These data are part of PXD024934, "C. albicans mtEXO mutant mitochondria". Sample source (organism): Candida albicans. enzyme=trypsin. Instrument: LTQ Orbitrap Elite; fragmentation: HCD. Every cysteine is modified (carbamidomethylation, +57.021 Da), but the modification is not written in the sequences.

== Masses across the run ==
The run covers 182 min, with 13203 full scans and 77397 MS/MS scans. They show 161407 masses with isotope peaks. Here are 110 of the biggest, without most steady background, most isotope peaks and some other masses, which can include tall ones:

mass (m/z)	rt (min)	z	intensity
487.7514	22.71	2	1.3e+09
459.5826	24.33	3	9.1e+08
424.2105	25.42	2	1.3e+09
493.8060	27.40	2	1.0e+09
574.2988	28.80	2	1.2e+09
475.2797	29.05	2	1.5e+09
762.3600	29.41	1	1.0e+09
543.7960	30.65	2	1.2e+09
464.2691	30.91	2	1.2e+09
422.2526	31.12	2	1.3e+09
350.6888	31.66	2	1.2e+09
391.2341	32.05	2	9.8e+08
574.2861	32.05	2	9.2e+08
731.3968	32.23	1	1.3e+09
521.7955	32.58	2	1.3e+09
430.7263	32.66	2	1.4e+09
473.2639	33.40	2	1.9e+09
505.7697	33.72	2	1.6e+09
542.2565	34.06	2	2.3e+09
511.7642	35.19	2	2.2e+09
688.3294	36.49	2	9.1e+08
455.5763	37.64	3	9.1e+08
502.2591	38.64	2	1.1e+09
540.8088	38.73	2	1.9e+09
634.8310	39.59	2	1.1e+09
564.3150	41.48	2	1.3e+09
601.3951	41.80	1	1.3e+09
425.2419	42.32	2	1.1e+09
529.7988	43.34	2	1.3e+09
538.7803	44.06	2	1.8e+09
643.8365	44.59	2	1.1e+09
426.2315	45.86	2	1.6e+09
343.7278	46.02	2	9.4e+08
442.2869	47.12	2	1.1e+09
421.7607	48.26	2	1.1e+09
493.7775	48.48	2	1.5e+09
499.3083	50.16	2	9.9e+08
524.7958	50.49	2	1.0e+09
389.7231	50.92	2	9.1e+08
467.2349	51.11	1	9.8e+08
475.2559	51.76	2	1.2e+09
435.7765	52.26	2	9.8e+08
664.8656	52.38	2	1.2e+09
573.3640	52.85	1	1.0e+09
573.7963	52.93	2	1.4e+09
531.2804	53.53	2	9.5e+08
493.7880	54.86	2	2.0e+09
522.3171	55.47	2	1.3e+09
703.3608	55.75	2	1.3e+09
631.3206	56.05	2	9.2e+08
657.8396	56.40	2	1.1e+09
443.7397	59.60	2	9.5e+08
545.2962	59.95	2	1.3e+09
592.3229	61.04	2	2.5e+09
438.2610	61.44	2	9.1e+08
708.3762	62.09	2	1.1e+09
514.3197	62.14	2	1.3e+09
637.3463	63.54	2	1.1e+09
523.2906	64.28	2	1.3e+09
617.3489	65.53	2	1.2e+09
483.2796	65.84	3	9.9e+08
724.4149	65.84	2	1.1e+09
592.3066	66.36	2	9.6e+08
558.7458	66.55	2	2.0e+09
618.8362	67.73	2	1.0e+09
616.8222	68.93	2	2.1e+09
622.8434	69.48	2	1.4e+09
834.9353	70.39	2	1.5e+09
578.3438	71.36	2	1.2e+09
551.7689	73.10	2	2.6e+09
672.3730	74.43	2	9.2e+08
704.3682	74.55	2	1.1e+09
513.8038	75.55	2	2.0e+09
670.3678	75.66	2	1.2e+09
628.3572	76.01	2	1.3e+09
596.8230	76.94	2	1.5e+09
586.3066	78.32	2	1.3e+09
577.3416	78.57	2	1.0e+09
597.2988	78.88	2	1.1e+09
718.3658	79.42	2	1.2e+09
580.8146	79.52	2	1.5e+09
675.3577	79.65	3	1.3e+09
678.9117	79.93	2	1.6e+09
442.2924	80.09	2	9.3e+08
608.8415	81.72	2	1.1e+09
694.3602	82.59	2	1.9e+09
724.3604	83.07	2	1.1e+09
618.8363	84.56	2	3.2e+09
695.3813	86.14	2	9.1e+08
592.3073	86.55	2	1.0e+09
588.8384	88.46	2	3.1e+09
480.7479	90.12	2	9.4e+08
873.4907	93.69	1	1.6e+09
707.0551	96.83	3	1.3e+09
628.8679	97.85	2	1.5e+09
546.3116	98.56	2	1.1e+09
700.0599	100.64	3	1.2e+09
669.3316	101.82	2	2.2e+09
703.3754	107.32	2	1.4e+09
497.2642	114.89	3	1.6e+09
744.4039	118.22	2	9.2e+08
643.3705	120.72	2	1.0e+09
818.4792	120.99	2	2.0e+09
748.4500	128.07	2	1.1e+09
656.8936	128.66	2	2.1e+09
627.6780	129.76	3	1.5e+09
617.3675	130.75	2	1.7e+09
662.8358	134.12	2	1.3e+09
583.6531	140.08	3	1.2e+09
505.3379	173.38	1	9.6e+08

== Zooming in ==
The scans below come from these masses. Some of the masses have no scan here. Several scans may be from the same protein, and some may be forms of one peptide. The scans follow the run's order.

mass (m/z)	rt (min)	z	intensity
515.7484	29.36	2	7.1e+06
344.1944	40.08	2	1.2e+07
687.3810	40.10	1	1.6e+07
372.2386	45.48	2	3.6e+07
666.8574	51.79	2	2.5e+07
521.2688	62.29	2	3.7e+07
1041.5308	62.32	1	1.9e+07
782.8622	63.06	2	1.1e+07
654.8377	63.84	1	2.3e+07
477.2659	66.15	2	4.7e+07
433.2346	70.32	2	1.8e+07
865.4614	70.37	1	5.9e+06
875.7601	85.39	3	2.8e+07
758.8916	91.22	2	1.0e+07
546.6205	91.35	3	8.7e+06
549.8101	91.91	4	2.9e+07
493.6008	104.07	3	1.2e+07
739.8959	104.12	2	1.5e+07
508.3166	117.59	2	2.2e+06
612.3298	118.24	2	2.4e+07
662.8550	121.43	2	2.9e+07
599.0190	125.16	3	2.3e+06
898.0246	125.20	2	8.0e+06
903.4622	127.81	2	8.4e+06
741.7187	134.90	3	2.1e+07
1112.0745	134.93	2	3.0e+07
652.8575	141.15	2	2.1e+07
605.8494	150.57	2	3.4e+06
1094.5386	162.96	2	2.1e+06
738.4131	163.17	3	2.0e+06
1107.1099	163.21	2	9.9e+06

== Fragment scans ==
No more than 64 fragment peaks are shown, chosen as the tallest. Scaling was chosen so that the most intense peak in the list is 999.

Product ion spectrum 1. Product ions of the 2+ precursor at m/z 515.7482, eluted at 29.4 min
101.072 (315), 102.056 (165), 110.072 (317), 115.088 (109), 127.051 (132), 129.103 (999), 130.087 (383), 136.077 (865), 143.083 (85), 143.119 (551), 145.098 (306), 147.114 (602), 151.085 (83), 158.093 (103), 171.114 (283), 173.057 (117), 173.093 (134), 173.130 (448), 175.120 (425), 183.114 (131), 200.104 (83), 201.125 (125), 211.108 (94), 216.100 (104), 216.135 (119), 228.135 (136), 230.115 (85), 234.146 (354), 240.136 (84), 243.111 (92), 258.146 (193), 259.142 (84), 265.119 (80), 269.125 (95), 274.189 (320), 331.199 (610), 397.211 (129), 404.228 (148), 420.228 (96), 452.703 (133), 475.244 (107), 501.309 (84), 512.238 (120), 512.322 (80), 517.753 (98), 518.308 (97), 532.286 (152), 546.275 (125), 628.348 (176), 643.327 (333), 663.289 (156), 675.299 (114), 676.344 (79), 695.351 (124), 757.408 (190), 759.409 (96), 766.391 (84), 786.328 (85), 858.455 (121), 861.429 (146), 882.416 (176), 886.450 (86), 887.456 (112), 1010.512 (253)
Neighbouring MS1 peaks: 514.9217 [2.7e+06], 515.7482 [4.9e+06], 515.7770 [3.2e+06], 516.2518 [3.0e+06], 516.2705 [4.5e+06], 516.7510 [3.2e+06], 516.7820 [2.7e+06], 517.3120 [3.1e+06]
Top hit: LNQYDYSK
Certainty: 99%
Source protein: Peroxisome assembly protein 12 (PEX12, A0A1D8PGB2)
Ion assignments: 101.07 is Q immonium | 129.10 is y1-18 | 130.09 is y1-17 | 136.08 is Y immonium | 147.11 is y1 | 211.11 is b2-17 | 216.14 is y2-18 | 228.14 is b2 | 234.15 is y2 | 397.21 is y3 | 512.24 is y4 | 675.30 is y5 | 786.33 is y6-17

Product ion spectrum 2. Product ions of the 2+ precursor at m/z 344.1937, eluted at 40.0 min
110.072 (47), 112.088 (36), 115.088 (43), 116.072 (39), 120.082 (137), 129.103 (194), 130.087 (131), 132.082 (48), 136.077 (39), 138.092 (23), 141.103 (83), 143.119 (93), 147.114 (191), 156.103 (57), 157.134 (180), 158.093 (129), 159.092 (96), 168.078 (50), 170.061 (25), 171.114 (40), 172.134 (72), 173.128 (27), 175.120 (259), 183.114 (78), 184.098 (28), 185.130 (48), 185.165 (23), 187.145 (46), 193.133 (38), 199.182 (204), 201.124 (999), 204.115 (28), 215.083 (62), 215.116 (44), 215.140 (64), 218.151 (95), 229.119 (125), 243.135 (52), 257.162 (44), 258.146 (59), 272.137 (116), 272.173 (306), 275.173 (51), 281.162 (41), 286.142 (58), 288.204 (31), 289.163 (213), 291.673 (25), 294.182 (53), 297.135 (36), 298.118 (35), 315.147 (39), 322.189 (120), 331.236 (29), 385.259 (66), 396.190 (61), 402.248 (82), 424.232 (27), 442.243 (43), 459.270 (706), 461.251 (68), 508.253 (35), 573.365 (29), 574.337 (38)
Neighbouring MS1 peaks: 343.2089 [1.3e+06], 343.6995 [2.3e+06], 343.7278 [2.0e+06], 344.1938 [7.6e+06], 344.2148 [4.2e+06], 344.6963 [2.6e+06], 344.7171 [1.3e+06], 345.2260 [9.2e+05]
Top hit: DLGIGGR
Certainty: 95%
Source protein: Metalloaminopeptidase (LAP41, A0A1D8PJE0)
Ion assignments: 112.09 is R-17 immonium | 143.12 is int LG-28 | 158.09 is y1-17 | 171.11 is int LG | 175.12 is y1 | 201.12 is a2 | 215.12 is y2-17 | 229.12 is b2 | 258.15 is a3 | 272.14 is y3-17 | 286.14 is b3 | 289.16 is y3 | 402.25 is y4 | 442.24 is y5-17 | 459.27 is y5

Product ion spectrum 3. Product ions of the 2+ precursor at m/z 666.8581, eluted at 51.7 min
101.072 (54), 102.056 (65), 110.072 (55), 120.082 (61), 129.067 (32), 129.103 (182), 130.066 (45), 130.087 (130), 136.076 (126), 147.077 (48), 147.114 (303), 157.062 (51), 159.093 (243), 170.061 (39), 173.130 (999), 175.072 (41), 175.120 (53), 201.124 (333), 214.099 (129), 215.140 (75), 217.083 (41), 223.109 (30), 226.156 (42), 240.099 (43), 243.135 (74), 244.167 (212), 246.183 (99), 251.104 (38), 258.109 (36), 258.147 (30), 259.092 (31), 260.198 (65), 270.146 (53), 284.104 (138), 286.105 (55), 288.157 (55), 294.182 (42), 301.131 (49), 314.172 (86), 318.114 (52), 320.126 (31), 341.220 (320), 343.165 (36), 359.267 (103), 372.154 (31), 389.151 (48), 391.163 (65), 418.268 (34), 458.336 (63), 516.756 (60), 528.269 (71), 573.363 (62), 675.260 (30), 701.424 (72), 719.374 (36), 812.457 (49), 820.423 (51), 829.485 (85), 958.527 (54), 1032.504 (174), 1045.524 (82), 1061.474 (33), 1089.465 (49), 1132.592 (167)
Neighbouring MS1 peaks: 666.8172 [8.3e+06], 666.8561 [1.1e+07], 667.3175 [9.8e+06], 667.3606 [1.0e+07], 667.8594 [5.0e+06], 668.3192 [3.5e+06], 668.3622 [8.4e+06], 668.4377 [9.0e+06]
Top hit: SLSSEQQDVLVK
Certainty: 99%
Source protein: Actin-related protein 2/3 complex subunit 5 (ARC15, Q59RN2)
Ion assignments: 101.07 is Q immonium | 102.06 is E immonium | 129.10 is y1-18 | 130.09 is y1-17 | 147.08 is int SS-28 | 147.11 is y1 | 157.06 is int SS-18 | 173.13 is a2 | 175.07 is int SS | 201.12 is b2 | 217.08 is int SE | 240.10 is int EQ-18 | 246.18 is y2 | 258.11 is int EQ | 270.15 is b3-18 | 288.16 is b3 | 343.17 is int QDV | 359.27 is y3 | 372.15 is int QQD | 458.34 is y4 | 573.36 is y5 | 701.42 is y6 | 812.46 is y7-17 | 829.49 is y7 | 958.53 is y8 | 1132.59 is y10

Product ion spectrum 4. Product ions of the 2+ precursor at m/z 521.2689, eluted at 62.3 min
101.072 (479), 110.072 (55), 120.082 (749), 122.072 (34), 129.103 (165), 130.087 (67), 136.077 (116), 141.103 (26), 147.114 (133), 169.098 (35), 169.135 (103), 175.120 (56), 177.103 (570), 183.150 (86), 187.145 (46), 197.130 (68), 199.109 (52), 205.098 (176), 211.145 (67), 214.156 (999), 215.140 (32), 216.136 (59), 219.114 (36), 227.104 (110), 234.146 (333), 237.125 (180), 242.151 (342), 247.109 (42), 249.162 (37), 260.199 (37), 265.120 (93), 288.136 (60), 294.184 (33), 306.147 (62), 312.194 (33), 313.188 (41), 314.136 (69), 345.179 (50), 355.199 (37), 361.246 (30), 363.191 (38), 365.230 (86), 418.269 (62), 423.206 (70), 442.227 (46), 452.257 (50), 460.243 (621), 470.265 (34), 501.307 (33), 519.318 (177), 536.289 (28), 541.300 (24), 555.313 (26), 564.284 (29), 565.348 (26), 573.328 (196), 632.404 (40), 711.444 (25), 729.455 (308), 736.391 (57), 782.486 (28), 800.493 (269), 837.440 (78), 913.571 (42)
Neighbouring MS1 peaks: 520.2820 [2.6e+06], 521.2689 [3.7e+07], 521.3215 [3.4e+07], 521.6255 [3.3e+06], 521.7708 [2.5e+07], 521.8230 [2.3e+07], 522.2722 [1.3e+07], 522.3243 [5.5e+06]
Top hit: GFTYLPESK
Certainty: 99%
Source protein: Metalloaminopeptidase (LAP41, A0A1D8PJE0)
Ion assignments: 120.08 is F immonium | 129.10 is y1-18 | 130.09 is y1-17 | 136.08 is Y immonium | 147.11 is y1 | 177.10 is a2 | 183.15 is int LP-28 | 199.11 is int PE-28 | 205.10 is b2 | 211.15 is int LP | 216.14 is y2-18 | 227.10 is int PE | 234.15 is y2 | 237.13 is int TY-28 | 247.11 is int TY-18 | 265.12 is int TY | 288.14 is b3-18 | 306.15 is b3 | 314.14 is int PES | 345.18 is y3-18 | 363.19 is y3 | 460.24 is y4 | 555.31 is y5-18 | 564.28 is b5-18 | 573.33 is y5 | 736.39 is y6 | 837.44 is y7

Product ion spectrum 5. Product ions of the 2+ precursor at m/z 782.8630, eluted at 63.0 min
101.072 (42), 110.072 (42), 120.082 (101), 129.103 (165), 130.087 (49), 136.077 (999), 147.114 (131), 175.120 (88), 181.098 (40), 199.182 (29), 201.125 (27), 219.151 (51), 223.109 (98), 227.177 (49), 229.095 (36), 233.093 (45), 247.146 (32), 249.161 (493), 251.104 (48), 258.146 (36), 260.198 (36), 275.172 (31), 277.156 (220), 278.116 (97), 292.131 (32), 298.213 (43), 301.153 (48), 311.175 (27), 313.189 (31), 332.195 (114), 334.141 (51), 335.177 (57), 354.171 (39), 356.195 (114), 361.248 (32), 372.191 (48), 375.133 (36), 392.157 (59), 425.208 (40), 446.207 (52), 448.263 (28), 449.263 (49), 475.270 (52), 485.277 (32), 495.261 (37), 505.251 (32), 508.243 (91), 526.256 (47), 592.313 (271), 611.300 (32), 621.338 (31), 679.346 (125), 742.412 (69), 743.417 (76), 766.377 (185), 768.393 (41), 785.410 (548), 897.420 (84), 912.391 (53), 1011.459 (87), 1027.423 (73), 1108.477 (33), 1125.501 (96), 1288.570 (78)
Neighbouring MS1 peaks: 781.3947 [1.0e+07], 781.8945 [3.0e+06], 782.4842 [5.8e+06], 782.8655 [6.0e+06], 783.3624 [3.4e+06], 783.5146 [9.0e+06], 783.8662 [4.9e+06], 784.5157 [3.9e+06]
Top hit: YLYNNMSSPYGQK
Certainty: 99%
Source protein: Actin-related protein 2/3 complex subunit 5 (ARC15, Q59RN2)
Ion assignments: 101.07 is Q immonium | 129.10 is y1-18 | 130.09 is y1-17 | 136.08 is Y immonium | 147.11 is y1 | 229.10 is int NN | 249.16 is a2 | 258.15 is y2-17 | 275.17 is y2 | 277.16 is b2 | 278.12 is int YN | 332.20 is y3 | 392.16 is int YNN | 446.21 is int PYGQ | 495.26 is y4 | 592.31 is y5 | 679.35 is y6 | 766.38 is y7 | 897.42 is y8 | 1011.46 is y9 | 1108.48 is y10-17 | 1125.50 is y10 | 1288.57 is y11

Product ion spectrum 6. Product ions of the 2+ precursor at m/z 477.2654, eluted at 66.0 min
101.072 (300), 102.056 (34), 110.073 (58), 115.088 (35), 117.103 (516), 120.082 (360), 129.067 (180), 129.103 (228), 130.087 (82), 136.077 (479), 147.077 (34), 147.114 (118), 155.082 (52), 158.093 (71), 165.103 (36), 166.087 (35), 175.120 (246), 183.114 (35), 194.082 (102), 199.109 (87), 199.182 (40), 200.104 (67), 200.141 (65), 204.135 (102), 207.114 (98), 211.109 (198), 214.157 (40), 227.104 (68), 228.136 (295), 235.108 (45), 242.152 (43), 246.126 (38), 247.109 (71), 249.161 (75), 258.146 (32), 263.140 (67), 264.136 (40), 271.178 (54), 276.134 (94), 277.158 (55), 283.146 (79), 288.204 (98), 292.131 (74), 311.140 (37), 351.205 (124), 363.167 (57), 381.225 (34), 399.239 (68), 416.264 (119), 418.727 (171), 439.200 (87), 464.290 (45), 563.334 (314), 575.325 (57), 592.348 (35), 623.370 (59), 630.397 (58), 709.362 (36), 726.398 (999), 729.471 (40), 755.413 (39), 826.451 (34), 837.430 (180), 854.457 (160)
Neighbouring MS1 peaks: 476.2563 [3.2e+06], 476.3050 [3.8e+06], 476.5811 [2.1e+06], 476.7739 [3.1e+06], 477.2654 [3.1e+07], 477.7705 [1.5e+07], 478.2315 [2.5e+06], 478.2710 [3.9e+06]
Top hit: VQYFQIR
Certainty: 99%
Source protein: Metalloaminopeptidase (LAP41, A0A1D8PJE0)
Ion assignments: 101.07 is Q immonium | 120.08 is F immonium | 136.08 is Y immonium | 158.09 is y1-17 | 175.12 is y1 | 200.14 is a2 | 211.11 is b2-17 | 214.16 is int QI-28 | 228.14 is b2 | 242.15 is int QI | 264.14 is int QY-28 | 271.18 is y2-17 | 276.13 is int FQ | 283.15 is int YF-28 | 288.20 is y2 | 292.13 is int QY | 311.14 is int YF | 399.24 is y3-17 | 416.26 is y3 | 439.20 is int QYF | 563.33 is y4 | 726.40 is y5 | 837.43 is y6-17 | 854.46 is y6
Probably co-isolated: GAAYQIFGK (2+, m/z 477.76): 129.07 is b2 | 147.11 is y1 | 200.10 is b3 | 204.14 is y2 | 351.21 is y3 | 363.17 is b4 | 464.29 is y4 | 592.35 is y5 | 755.41 is y6 | 826.45 is y7

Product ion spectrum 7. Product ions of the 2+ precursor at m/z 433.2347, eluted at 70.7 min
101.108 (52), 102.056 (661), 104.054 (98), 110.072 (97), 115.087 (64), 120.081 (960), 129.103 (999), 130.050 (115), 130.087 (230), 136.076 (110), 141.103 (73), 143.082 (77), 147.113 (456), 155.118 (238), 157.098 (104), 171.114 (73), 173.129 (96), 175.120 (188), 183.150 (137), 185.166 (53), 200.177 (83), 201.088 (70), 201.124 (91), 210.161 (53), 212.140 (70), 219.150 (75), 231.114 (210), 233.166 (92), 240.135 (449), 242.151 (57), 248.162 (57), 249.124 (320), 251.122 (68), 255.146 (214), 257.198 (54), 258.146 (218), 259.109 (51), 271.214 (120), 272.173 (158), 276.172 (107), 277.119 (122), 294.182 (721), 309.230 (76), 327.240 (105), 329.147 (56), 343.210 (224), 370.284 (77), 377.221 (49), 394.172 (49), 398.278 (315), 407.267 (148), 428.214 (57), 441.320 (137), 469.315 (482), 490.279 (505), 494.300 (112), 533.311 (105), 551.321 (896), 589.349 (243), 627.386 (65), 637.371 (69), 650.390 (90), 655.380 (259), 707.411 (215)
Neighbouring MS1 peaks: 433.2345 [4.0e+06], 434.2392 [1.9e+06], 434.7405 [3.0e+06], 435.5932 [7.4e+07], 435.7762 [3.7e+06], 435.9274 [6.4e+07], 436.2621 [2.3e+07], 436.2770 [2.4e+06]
Top hit: EFVFAPR
Certainty: 99%
Source protein: Metalloaminopeptidase (LAP41, A0A1D8PJE0)
Ion assignments: 102.06 is a1 | 120.08 is F immonium | 175.12 is y1 | 249.12 is a2 | 255.15 is y2-17 | 259.11 is b2-18 | 272.17 is y2 | 277.12 is b2 | 343.21 is y3 | 490.28 is y4 | 589.35 is y5

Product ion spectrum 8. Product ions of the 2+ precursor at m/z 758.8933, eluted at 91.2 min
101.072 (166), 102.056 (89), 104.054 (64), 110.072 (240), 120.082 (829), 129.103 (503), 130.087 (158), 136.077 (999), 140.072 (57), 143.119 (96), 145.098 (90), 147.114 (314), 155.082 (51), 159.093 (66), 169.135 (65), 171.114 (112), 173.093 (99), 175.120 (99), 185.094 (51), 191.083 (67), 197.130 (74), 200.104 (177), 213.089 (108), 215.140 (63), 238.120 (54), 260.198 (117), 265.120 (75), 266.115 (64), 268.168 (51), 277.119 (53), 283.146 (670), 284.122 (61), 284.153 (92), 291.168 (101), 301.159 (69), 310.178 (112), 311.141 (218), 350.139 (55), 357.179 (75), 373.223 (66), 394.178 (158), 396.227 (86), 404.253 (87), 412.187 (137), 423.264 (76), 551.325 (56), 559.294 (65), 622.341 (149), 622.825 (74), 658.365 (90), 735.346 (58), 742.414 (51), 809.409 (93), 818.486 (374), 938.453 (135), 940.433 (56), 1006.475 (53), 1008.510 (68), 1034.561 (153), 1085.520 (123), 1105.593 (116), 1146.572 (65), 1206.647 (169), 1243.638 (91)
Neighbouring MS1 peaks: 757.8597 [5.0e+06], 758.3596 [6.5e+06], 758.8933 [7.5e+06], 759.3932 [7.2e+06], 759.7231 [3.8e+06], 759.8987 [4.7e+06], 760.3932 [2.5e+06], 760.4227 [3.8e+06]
Top hit: FYTASEPVAQYLK
Certainty: 99%
Source protein: Carbamoyl phosphate synthase arginine-specific large chain (CPA2, Q5A8A6)
Ion assignments: 101.07 is Q immonium | 102.06 is E immonium | 120.08 is F immonium | 129.10 is y1-18 | 130.09 is y1-17 | 136.08 is Y immonium | 143.12 is int VA-28 | 145.10 is int TA-28 | 147.11 is y1 | 155.08 is int TA-18 | 169.14 is int PV-28 | 171.11 is int VA | 173.09 is int TA | 197.13 is int PV | 200.10 is int AQ | 260.20 is y2 | 265.12 is int YT | 268.17 is int PVA | 283.15 is a2 | 311.14 is b2 | 394.18 is b3-18 | 396.23 is int PVAQ | 412.19 is b3 | 423.26 is y3 | 551.33 is y4 | 559.29 is int PVAQY | 818.49 is y7 | 1034.56 is y9 | 1105.59 is y10 | 1206.65 is y11

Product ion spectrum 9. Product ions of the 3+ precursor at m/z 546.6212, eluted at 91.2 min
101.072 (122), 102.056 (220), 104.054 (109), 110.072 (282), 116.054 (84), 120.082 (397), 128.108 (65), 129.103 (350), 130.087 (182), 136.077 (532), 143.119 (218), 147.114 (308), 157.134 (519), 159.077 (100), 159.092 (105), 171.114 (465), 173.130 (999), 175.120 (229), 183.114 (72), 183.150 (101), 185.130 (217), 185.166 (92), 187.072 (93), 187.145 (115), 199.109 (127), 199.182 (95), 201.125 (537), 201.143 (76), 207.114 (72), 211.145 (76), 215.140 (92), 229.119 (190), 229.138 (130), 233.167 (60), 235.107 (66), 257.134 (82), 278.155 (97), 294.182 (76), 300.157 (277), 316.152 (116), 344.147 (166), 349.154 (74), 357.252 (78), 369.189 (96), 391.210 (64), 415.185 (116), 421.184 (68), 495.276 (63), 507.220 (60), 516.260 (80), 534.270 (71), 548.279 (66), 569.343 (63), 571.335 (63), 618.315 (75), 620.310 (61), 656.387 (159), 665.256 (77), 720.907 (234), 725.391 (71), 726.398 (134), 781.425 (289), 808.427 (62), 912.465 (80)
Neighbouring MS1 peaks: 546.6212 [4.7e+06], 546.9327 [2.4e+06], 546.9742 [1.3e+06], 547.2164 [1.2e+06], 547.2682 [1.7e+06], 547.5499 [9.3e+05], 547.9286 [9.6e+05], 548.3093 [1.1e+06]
Top hit: SIDIDALEPDAHLTK
Certainty: 90%
Source protein: Actin-related protein 2/3 complex subunit 5 (ARC15, Q59RN2)
Ion assignments: 102.06 is E immonium | 110.07 is H immonium | 129.10 is y1-18 | 130.09 is y1-17 | 147.11 is y1 | 173.13 is a2 | 183.11 is b2-18 | 201.13 is b2 | 300.16 is int IDA | 316.15 is b3 | 344.15 is int DID | 415.19 is int DIDA | 421.18 is int PDAH | 534.27 is int PDAHL | 569.34 is y5 | 781.43 is y7

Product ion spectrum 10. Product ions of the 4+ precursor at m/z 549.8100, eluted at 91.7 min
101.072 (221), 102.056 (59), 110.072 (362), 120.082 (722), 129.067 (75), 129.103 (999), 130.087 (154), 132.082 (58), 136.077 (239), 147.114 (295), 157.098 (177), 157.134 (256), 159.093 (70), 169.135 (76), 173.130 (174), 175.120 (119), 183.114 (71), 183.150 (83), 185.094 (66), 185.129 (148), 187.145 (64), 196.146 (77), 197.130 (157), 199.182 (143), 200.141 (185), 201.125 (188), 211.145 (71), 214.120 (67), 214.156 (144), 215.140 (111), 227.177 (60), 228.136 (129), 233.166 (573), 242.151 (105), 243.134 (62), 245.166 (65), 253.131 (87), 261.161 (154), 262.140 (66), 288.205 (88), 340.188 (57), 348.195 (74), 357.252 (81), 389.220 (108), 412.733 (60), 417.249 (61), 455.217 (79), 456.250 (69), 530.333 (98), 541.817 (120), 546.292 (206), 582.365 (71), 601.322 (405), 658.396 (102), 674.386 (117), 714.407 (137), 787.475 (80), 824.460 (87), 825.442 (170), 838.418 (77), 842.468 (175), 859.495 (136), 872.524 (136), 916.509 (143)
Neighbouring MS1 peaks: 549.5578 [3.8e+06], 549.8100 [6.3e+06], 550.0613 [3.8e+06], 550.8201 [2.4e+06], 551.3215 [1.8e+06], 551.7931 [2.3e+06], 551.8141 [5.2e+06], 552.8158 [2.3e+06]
Top hit: GVGAIGSHIDSLTTVLKPNSTK as its M+1 isotope
Certainty: 90%
Source protein: Metalloaminopeptidase (LAP41, A0A1D8PJE0)
Ion assignments: 110.07 is H immonium | 129.10 is a2 | 130.09 is y1-17 | 147.11 is y1 | 157.10 is b2 | 214.12 is b3 | 228.14 is int VGA | 242.15 is int GAI | 546.29 is y5 | 674.39 is y6 | 787.48 is y7

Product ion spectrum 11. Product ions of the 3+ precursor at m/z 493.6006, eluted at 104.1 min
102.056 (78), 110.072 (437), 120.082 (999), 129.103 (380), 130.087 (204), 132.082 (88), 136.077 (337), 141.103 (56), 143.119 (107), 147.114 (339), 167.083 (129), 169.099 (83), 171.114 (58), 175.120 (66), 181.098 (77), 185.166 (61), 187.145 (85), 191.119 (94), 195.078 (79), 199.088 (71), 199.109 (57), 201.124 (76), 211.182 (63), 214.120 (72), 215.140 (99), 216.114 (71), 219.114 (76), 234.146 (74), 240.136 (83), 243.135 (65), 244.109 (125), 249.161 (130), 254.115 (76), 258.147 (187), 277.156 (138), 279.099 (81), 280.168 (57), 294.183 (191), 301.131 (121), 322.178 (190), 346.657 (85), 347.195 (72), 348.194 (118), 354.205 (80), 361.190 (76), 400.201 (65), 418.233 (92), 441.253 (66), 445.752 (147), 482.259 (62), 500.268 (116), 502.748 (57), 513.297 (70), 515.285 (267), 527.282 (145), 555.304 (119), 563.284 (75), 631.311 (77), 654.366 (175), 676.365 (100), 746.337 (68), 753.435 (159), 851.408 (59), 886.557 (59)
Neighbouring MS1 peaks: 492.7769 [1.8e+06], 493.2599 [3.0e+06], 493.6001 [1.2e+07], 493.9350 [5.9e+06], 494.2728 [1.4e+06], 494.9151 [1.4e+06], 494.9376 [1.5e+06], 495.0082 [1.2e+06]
Top hit: NPTIYHVVNFFK
Certainty: 99%
Source protein: Metalloaminopeptidase (LAP41, A0A1D8PJE0)
Ion assignments: 110.07 is H immonium | 120.08 is F immonium | 129.10 is y1-18 | 130.09 is y1-17 | 136.08 is Y immonium | 147.11 is y1 | 171.11 is int PT-28 | 181.10 is int PT-18 | 187.15 is int TI-28 | 195.08 is b2-17 | 199.11 is int PT | 214.12 is int VN | 215.14 is int TI | 277.16 is y2-17 | 294.18 is y2 | 301.13 is int YH | 361.19 is int VNF | 400.20 is int YHV | 441.25 is y3 | 445.75 is y7^2+ | 527.28 is y8^2+ | 654.37 is y5 | 753.44 is y6
Probably co-isolated: LYAFEDLDPAAEK (3+, m/z 494.58): 347.20 is y3 | 348.19 is b3 | 418.23 is y4 | 515.29 is y5

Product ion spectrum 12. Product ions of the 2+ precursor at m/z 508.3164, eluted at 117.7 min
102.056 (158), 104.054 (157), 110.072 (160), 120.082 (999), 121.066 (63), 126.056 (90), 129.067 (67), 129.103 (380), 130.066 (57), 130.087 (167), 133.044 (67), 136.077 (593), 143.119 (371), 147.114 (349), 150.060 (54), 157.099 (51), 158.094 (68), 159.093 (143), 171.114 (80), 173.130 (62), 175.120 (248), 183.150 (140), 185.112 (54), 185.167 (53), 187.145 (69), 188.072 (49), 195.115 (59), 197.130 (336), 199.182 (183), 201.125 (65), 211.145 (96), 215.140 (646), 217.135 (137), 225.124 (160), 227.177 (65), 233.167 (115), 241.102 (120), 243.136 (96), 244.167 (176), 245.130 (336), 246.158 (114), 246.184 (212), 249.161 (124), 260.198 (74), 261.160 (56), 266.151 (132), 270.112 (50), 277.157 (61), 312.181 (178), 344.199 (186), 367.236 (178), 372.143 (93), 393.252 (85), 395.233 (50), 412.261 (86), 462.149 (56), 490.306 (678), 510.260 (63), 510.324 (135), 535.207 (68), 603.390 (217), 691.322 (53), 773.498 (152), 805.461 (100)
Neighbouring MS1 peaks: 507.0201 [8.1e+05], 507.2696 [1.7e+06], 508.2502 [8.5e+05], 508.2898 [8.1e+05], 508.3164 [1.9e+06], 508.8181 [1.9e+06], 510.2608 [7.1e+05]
Top hit: ELGIIPFVK
Certainty: 99%
Source protein: Carbamoyl phosphate synthase arginine-specific large chain (CPA2, Q5A8A6)
Ion assignments: 102.06 is a1 | 120.08 is F immonium | 129.10 is y1-18 | 130.09 is y1-17 | 147.11 is y1 | 215.14 is a2 | 225.12 is b2-18 | 243.14 is b2 | 246.18 is y2 | 344.20 is int PFV | 393.25 is y3 | 395.23 is b4-18 | 490.31 is y4 | 603.39 is y5 | 773.50 is y7

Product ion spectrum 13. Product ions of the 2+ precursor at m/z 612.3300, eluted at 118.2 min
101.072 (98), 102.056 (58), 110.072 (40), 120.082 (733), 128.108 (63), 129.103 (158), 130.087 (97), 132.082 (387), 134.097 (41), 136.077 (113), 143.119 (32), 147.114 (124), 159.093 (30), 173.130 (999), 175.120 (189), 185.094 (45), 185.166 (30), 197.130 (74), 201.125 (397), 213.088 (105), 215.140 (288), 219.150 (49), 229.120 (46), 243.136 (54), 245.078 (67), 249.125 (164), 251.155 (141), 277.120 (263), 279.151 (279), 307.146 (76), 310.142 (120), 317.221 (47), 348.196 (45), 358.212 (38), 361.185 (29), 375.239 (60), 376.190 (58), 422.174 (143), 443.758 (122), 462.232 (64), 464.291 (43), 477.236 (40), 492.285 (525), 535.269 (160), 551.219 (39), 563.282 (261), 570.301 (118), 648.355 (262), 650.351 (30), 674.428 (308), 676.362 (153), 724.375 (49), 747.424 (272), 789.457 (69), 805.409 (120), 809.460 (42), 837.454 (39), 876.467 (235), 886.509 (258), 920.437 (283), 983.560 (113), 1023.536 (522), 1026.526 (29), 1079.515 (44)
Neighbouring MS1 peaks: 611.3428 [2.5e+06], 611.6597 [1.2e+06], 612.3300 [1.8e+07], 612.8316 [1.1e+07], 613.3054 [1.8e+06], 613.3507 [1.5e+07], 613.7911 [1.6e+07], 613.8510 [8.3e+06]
Top hit: TVFEVLCSIR
Certainty: 99%
Source protein: Actin-related protein 2/3 complex subunit 5 (ARC15, Q59RN2)
Ion assignments: 102.06 is E immonium | 120.08 is F immonium | 173.13 is a2 | 175.12 is y1 | 201.13 is b2 | 348.20 is b3 | 358.21 is y3-17 | 375.24 is y3 | 376.19 is int VFE | 477.24 is b4 | 535.27 is y4 | 648.36 is y5 | 747.42 is y6 | 876.47 is y7 | 1023.54 is y8

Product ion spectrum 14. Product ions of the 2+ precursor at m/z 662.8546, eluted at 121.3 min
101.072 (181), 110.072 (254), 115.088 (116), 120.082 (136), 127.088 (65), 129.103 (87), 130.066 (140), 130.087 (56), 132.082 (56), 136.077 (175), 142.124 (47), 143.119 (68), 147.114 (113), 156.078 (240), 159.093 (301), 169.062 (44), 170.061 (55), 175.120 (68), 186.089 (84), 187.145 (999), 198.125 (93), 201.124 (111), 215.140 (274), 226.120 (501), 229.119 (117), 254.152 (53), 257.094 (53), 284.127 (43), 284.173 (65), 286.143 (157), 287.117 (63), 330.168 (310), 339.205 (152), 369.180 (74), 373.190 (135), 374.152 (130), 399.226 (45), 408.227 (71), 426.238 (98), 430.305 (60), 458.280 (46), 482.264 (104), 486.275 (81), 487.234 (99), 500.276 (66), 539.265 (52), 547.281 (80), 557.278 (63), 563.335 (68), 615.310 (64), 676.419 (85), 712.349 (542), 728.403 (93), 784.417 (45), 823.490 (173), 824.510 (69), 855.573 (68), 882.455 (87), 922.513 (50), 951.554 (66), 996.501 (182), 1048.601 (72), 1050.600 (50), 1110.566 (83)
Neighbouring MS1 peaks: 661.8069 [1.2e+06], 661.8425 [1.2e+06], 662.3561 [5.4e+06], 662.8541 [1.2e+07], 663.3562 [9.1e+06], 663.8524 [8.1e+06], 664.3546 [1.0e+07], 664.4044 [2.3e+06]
Top hit: TIDLGIPQLSMH
Certainty: 99%
Source protein: Metalloaminopeptidase (LAP41, A0A1D8PJE0)
Ion assignments: 101.07 is Q immonium | 110.07 is H immonium | 156.08 is y1 | 187.15 is a2 | 198.13 is int PQ-28 | 201.12 is int LS | 215.14 is b2 | 226.12 is int PQ | 229.12 is int ID | 286.14 is int DLG | 287.12 is y2 | 330.17 is b3 | 339.21 is int IPQ | 374.15 is y3 | 399.23 is int IDLG | 426.24 is int PQLS | 482.26 is b5-18 | 487.23 is y4 | 500.28 is b5 | 557.28 is int PQLSM | 712.35 is y6 | 882.46 is y8 | 951.55 is b9 | 1110.57 is y10

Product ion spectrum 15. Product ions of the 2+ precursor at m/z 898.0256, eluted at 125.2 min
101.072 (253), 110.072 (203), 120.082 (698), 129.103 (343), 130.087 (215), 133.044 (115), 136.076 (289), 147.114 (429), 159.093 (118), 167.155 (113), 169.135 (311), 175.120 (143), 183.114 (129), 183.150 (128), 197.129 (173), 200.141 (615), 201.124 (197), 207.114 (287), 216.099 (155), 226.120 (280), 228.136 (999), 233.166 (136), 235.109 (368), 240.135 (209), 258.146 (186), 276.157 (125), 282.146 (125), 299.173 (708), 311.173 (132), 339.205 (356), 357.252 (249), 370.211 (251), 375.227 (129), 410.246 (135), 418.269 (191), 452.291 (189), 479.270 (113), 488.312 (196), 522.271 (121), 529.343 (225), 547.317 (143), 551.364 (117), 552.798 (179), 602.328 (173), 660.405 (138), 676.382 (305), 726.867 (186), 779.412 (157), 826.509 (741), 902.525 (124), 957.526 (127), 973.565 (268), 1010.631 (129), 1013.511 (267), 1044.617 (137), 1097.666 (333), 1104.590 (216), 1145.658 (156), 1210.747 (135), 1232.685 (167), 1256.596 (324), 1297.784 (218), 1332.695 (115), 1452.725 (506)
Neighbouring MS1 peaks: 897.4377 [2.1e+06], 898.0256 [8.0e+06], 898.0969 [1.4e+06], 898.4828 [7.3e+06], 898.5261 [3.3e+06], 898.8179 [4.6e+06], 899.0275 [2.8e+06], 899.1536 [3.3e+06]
Top hit: NLAAQSLSLAPQILVEK
Certainty: 99%
Source protein: Carbamoyl phosphate synthase arginine-specific large chain (CPA2, Q5A8A6)
Ion assignments: 101.07 is Q immonium | 129.10 is y1-18 | 130.09 is y1-17 | 147.11 is y1 | 200.14 is a2 | 228.14 is b2 | 258.15 is y2-18 | 276.16 is y2 | 282.15 is b3-17 | 299.17 is b3 | 339.21 is int PQI | 370.21 is b4 | 375.23 is y3 | 452.29 is int PQIL | 488.31 is y4 | 826.51 is y7 | 1010.63 is y9 | 1097.67 is y10 | 1210.75 is y11 | 1297.78 is y12
Probably co-isolated: KPIHAEPPSFVEQSTAAEILETGIK (3+, m/z 898.14): 418.27 is y4 | 676.38 is b6 | 902.53 is y8 | 957.53 is b9 | 973.57 is y9 | 1104.59 is b10 | 1232.69 is y12 | 1332.70 is b12

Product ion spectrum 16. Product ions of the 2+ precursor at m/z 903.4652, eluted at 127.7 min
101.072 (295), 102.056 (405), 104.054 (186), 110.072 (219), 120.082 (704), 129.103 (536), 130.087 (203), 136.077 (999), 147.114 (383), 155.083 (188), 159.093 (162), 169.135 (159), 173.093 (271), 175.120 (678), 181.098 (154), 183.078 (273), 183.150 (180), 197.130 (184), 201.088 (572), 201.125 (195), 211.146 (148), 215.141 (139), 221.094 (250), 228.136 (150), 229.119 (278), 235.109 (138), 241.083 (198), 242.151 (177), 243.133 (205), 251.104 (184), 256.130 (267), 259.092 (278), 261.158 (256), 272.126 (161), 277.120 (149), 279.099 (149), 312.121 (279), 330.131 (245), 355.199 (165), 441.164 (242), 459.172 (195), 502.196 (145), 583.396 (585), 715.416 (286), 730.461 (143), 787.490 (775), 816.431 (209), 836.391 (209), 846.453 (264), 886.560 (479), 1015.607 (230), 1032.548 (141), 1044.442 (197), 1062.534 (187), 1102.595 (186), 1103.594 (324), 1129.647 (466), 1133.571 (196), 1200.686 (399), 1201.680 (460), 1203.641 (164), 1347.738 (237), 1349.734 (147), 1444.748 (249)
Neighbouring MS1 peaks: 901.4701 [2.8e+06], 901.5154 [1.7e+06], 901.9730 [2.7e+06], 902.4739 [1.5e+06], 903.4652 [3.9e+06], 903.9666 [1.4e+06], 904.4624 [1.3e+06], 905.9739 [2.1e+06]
Top hit: EAEEFANEVGFPVLVR
Certainty: 99%
Source protein: Carbamoyl phosphate synthase arginine-specific large chain (CPA2, Q5A8A6)
Ion assignments: 102.06 is a1 | 120.08 is F immonium | 169.14 is int PV-28 | 173.09 is a2 | 175.12 is y1 | 183.08 is b2-18 | 197.13 is int PV | 201.09 is b2 | 201.13 is int EV-28 | 229.12 is int EV | 241.08 is int EE-18 | 259.09 is int EE | 277.12 is int EF | 312.12 is b3-18 | 330.13 is b3 | 441.16 is b4-18 | 459.17 is b4 | 583.40 is y5 | 730.46 is y6 | 787.49 is y7 | 886.56 is y8 | 1015.61 is y9 | 1129.65 is y10 | 1200.69 is y11 | 1201.68 is y11 iso1 | 1347.74 is y12

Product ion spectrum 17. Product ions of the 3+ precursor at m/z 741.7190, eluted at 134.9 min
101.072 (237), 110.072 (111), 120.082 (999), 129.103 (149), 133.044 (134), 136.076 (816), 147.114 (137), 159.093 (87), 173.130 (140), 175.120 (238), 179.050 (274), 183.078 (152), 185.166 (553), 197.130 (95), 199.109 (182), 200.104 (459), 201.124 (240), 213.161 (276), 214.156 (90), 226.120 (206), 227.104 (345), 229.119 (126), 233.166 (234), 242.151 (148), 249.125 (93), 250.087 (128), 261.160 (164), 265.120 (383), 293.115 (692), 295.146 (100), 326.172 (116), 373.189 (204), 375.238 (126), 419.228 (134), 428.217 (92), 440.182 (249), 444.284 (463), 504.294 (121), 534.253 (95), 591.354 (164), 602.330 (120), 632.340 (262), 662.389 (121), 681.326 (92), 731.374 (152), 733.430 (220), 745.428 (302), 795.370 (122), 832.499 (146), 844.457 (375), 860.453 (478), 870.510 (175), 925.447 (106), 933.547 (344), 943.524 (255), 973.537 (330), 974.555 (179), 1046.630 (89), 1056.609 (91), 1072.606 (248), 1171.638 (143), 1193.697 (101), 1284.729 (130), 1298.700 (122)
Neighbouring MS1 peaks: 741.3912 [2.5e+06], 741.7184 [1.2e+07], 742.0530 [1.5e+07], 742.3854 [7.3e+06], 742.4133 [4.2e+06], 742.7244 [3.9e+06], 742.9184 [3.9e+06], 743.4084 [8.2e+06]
Top hit: VLSSNFYNPEVLDIQESLR
Certainty: 99%
Source protein: Metalloaminopeptidase (LAP41, A0A1D8PJE0)
Ion assignments: 101.07 is Q immonium | 120.08 is F immonium | 136.08 is Y immonium | 175.12 is y1 | 185.17 is a2 | 213.16 is b2 | 326.17 is int PEV | 375.24 is y3 | 632.34 is y5 | 745.43 is y6 | 860.45 is y7 | 925.45 is b8 | 973.54 is y8 | 1072.61 is y9 | 1298.70 is y11
Probably co-isolated: AQLDLVIEALNER (2+, m/z 742.41): 200.10 is b2 | 428.22 is b4 | 602.33 is y5 | 731.37 is y6 | 844.46 is y7 | 943.52 is y8 | 1056.61 is y9 | 1171.64 is y10 | 1284.73 is y11

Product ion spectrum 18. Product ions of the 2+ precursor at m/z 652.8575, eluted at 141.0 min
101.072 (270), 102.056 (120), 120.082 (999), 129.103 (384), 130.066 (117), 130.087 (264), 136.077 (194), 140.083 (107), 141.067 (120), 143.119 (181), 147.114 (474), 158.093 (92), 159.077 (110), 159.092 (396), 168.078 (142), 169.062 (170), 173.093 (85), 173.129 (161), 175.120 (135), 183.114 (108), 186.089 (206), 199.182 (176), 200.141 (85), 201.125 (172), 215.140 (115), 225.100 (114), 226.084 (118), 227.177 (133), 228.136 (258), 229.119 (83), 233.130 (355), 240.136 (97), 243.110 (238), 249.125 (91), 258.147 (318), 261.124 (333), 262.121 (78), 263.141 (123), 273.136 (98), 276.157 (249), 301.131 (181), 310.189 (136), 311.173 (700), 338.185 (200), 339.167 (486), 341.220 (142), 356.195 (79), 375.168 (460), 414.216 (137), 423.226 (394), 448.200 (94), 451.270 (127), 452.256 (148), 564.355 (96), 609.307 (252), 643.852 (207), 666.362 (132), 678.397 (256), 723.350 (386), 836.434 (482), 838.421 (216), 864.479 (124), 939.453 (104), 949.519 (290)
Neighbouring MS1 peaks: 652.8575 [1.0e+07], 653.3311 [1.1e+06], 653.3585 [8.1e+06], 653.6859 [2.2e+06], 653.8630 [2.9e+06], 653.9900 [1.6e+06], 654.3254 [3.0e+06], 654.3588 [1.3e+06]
Top hit: QGGLLLNWFEK
Certainty: 99%
Source protein: Actin-related protein 2/3 complex subunit 5 (ARC15, Q59RN2)
Ion assignments: 101.07 is a1 | 102.06 is E immonium | 120.08 is F immonium | 129.10 is y1-18 | 130.09 is y1-17 | 147.11 is y1 | 158.09 is a2 | 159.09 is W immonium | 168.08 is b2-18 | 169.06 is b2-17 | 186.09 is b2 | 199.18 is int LL-28 | 200.14 is int LN-28 | 225.10 is b3-18 | 226.08 is b3-17 | 227.18 is int LL | 228.14 is int LN | 243.11 is b3 | 258.15 is y2-18 | 273.14 is int NW-28 | 276.16 is y2 | 301.13 is int NW | 338.19 is b4-18 | 339.17 is b4-17 | 341.22 is int LLN | 356.20 is b4 | 414.22 is int LNW | 423.23 is y3 | 448.20 is int NWF | 451.27 is b5-18 | 452.26 is b5-17 | 564.36 is b6-18 | 609.31 is y4 | 643.85 is precursor-18^2+ | 678.40 is b7-18 | 723.35 is y5 | 836.43 is y6 | 864.48 is b8-18 | 949.52 is y7

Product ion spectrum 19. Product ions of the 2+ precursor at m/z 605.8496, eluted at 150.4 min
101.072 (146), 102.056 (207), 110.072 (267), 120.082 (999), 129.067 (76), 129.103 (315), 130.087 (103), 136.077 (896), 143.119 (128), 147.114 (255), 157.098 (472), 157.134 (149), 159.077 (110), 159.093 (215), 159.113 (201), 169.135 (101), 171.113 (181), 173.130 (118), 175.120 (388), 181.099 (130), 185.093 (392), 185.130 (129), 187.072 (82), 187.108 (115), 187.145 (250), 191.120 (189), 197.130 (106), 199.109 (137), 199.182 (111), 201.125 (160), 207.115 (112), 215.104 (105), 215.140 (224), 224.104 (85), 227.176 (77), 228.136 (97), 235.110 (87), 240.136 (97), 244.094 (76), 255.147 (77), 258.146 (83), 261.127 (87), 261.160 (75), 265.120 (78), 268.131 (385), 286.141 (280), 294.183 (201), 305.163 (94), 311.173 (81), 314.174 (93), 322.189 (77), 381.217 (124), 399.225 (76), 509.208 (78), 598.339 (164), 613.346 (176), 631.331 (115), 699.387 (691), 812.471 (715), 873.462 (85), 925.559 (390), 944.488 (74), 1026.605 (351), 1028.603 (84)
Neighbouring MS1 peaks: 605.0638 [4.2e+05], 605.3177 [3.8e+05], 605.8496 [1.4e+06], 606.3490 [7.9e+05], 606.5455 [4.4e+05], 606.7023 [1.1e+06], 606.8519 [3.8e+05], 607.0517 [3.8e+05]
Top hit: SPTLLTYLFR
Certainty: 99%
Source protein: Peroxisome assembly protein 12 (PEX12, A0A1D8PGB2)
Ion assignments: 120.08 is F immonium | 136.08 is Y immonium | 157.10 is a2 | 171.11 is int PT-28 | 175.12 is y1 | 181.10 is int PT-18 | 185.09 is b2 | 187.15 is int TL-28 | 197.13 is int TL-18 | 199.11 is int PT | 199.18 is int LL-28 | 215.14 is int TL | 227.18 is int LL | 258.15 is a3 | 261.16 is int LF | 265.12 is int TY | 268.13 is b3-18 | 286.14 is b3 | 305.16 is y2-17 | 322.19 is y2 | 381.22 is b4-18 | 399.23 is b4 | 598.34 is y4 | 699.39 is y5 | 812.47 is y6 | 925.56 is y7 | 1026.61 is y8

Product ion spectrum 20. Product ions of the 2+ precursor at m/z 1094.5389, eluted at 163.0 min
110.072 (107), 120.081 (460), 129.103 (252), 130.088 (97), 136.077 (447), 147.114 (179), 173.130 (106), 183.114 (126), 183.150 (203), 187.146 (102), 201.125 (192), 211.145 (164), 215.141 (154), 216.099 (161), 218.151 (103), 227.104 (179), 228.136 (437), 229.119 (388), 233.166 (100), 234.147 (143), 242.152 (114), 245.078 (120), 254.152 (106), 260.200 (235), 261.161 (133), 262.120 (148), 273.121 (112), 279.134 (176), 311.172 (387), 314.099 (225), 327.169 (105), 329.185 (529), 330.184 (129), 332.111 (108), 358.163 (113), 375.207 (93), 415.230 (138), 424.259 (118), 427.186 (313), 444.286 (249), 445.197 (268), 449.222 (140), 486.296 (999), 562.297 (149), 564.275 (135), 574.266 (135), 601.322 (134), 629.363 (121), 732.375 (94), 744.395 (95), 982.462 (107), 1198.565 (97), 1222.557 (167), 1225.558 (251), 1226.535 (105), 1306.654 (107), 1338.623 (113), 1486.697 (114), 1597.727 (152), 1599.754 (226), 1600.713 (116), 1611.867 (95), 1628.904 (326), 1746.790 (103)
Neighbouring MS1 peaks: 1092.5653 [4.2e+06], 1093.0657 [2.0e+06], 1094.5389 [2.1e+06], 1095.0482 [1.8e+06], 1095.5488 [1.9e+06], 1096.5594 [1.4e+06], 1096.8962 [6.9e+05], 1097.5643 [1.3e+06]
Top hit: INTLFNFIDQSYMDPELK
Certainty: 99%
Source protein: Adhesion and hyphal regulator 1 (AHR1, Q5A4F3)
Ion assignments: 120.08 is F immonium | 129.10 is y1-18 | 130.09 is y1-17 | 136.08 is Y immonium | 147.11 is y1 | 228.14 is b2 | 260.20 is y2 | 311.17 is b3-18 | 329.19 is b3 | 375.21 is int LFN | 424.26 is b4-18 | 486.30 is y4 | 601.32 is y5 | 732.38 is y6 | 982.46 is y8 | 1225.56 is y10 | 1338.62 is y11 | 1599.75 is y13 | 1746.79 is y14

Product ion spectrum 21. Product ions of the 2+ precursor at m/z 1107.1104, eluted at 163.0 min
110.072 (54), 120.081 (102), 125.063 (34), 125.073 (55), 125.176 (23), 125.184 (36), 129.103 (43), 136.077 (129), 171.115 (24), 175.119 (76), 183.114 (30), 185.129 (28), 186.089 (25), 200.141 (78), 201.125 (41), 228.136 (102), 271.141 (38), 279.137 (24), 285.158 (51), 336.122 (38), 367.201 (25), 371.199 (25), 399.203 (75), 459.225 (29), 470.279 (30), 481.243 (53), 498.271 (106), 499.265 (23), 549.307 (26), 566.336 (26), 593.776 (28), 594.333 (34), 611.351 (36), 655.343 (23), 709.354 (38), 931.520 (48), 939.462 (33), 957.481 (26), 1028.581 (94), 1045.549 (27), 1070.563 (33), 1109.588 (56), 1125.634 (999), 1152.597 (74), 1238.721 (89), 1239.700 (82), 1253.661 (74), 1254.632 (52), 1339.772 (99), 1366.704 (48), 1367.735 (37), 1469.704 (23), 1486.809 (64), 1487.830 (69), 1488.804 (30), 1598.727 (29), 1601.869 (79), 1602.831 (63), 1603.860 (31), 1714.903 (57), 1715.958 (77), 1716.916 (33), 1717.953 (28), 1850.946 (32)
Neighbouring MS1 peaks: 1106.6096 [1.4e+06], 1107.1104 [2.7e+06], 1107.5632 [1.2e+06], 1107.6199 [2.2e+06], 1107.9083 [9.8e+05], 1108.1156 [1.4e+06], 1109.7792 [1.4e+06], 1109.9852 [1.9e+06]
Top hit: NLGNVLDFTLPPPSSLTSALR as its M+1 isotope
Certainty: 99%
Source protein: Peroxisome assembly protein 12 (PEX12, A0A1D8PGB2)
Ion assignments: 120.08 is F immonium | 171.12 is int LG | 175.12 is y1 | 183.11 is int SL-18 | 185.13 is int AL | 200.14 is a2 | 201.13 is int SL | 228.14 is b2 | 271.14 is int GNV | 285.16 is b3 | 399.20 is b4 | 470.28 is a5 | 481.24 is b5-17 | 498.27 is b5 | 594.33 is b6-17 | 611.35 is b6 | 709.35 is b7-17 | 931.52 is y9 | 957.48 is b9-17 | 1028.58 is y10 | 1070.56 is b10-17 | 1125.63 is y11 | 1238.72 is y12 | 1339.77 is y13 | 1601.87 is y15

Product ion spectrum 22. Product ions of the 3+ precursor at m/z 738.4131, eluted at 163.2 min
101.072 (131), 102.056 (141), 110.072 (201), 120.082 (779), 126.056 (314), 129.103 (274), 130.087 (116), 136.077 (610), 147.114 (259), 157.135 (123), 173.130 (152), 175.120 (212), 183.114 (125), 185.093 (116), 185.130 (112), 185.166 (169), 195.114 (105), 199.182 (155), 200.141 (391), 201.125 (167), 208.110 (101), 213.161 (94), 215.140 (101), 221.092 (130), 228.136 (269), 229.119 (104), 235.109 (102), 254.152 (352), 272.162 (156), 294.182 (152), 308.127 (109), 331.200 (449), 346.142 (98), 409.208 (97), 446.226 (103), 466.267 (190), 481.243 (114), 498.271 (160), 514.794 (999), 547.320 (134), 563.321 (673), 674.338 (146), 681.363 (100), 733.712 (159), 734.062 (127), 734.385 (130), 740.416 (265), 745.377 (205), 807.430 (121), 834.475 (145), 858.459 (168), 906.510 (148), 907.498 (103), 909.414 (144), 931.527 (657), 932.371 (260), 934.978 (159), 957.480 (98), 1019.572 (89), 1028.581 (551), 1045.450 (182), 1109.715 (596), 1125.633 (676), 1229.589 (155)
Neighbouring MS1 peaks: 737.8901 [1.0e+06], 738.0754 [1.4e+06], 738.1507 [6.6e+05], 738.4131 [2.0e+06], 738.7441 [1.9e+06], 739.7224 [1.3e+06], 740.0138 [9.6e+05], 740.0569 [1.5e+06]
Top hit: NLGNVLDFTLPPPSSLTSALR as its M+1 isotope
Certainty: 90%
Source protein: Peroxisome assembly protein 12 (PEX12, A0A1D8PGB2)
Ion assignments: 120.08 is F immonium | 157.14 is int AL-28 | 173.13 is int SL-28 | 175.12 is y1 | 183.11 is int SL-18 | 185.09 is int PS | 185.13 is int AL | 185.17 is int VL-28 | 195.11 is int PP | 200.14 is a2 | 201.13 is int SL | 213.16 is int VL | 215.14 is int TL | 228.14 is b2 | 229.12 is int LD | 254.15 is int SAL-18 | 272.16 is int SAL | 466.27 is y9^2+ | 481.24 is b5-17 | 498.27 is b5 | 514.79 is y10^2+ | 547.32 is y5 | 563.32 is y11^2+ | 834.48 is y8 | 931.53 is y9 | 957.48 is b9-17 | 1028.58 is y10 | 1125.63 is y11

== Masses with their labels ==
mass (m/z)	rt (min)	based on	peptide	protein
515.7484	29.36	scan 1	LNQYDYSK	PEX12
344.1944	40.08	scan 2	DLGIGGR	LAP41
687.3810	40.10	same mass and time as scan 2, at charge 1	DLGIGGR	LAP41
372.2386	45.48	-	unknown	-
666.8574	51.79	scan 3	SLSSEQQDVLVK	ARC15
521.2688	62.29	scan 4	GFTYLPESK	LAP41
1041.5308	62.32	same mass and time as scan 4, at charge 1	GFTYLPESK	LAP41
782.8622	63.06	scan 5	YLYNNMSSPYGQK	ARC15
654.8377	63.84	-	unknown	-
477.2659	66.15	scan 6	VQYFQIR	LAP41
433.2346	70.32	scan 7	EFVFAPR	LAP41
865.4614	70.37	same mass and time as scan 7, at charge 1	EFVFAPR	LAP41
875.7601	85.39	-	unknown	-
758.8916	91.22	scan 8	FYTASEPVAQYLK	CPA2
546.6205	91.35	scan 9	SIDIDALEPDAHLTK	ARC15
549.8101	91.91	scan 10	GVGAIGSHIDSLTTVLKPNSTK as its M+1 isotope	LAP41
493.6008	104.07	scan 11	NPTIYHVVNFFK	LAP41
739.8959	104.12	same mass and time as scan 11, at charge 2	NPTIYHVVNFFK	LAP41
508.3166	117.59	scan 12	ELGIIPFVK	CPA2
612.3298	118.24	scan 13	TVFEVLCSIR	ARC15
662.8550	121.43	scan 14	TIDLGIPQLSMH	LAP41
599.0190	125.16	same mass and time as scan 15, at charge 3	NLAAQSLSLAPQILVEK	CPA2
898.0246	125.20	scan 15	NLAAQSLSLAPQILVEK	CPA2
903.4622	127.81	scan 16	EAEEFANEVGFPVLVR	CPA2
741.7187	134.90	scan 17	VLSSNFYNPEVLDIQESLR	LAP41
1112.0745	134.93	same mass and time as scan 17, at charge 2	VLSSNFYNPEVLDIQESLR	LAP41
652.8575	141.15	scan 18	QGGLLLNWFEK	ARC15
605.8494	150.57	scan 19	SPTLLTYLFR	PEX12
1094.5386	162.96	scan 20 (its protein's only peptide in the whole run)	INTLFNFIDQSYMDPELK	AHR1 (rests on one peptide)
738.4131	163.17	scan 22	NLGNVLDFTLPPPSSLTSALR as its M+1 isotope	PEX12
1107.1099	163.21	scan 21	NLGNVLDFTLPPPSSLTSALR as its M+1 isotope	PEX12

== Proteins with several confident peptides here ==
- Scans 1, 19, 21 and 22: 3 peptides of Peroxisome assembly protein 12 (PEX12, A0A1D8PGB2). These scans cover residues 207-216, 222-229 and 303-323 of its 466 residues.
- Scans 2, 4, 6, 7, 10, 11, 14 and 17: 8 peptides of Metalloaminopeptidase (LAP41, A0A1D8PJE0). These scans cover residues 65-76, 83-91, 124-145, 171-177, 293-299, 358-376, 444-450 and 471-482 of its 517 residues.
- Scans 3, 5, 9, 13 and 18: 5 peptides of Actin-related protein 2/3 complex subunit 5 (ARC15, Q59RN2). These scans cover residues 8-22, 80-89 and 103-138 of its 158 residues.
- Scans 8, 12, 15 and 16: 4 peptides of Carbamoyl phosphate synthase arginine-specific large chain (CPA2, Q5A8A6). These scans cover residues 244-260, 564-572, 744-759 and 1025-1037 of its 1149 residues.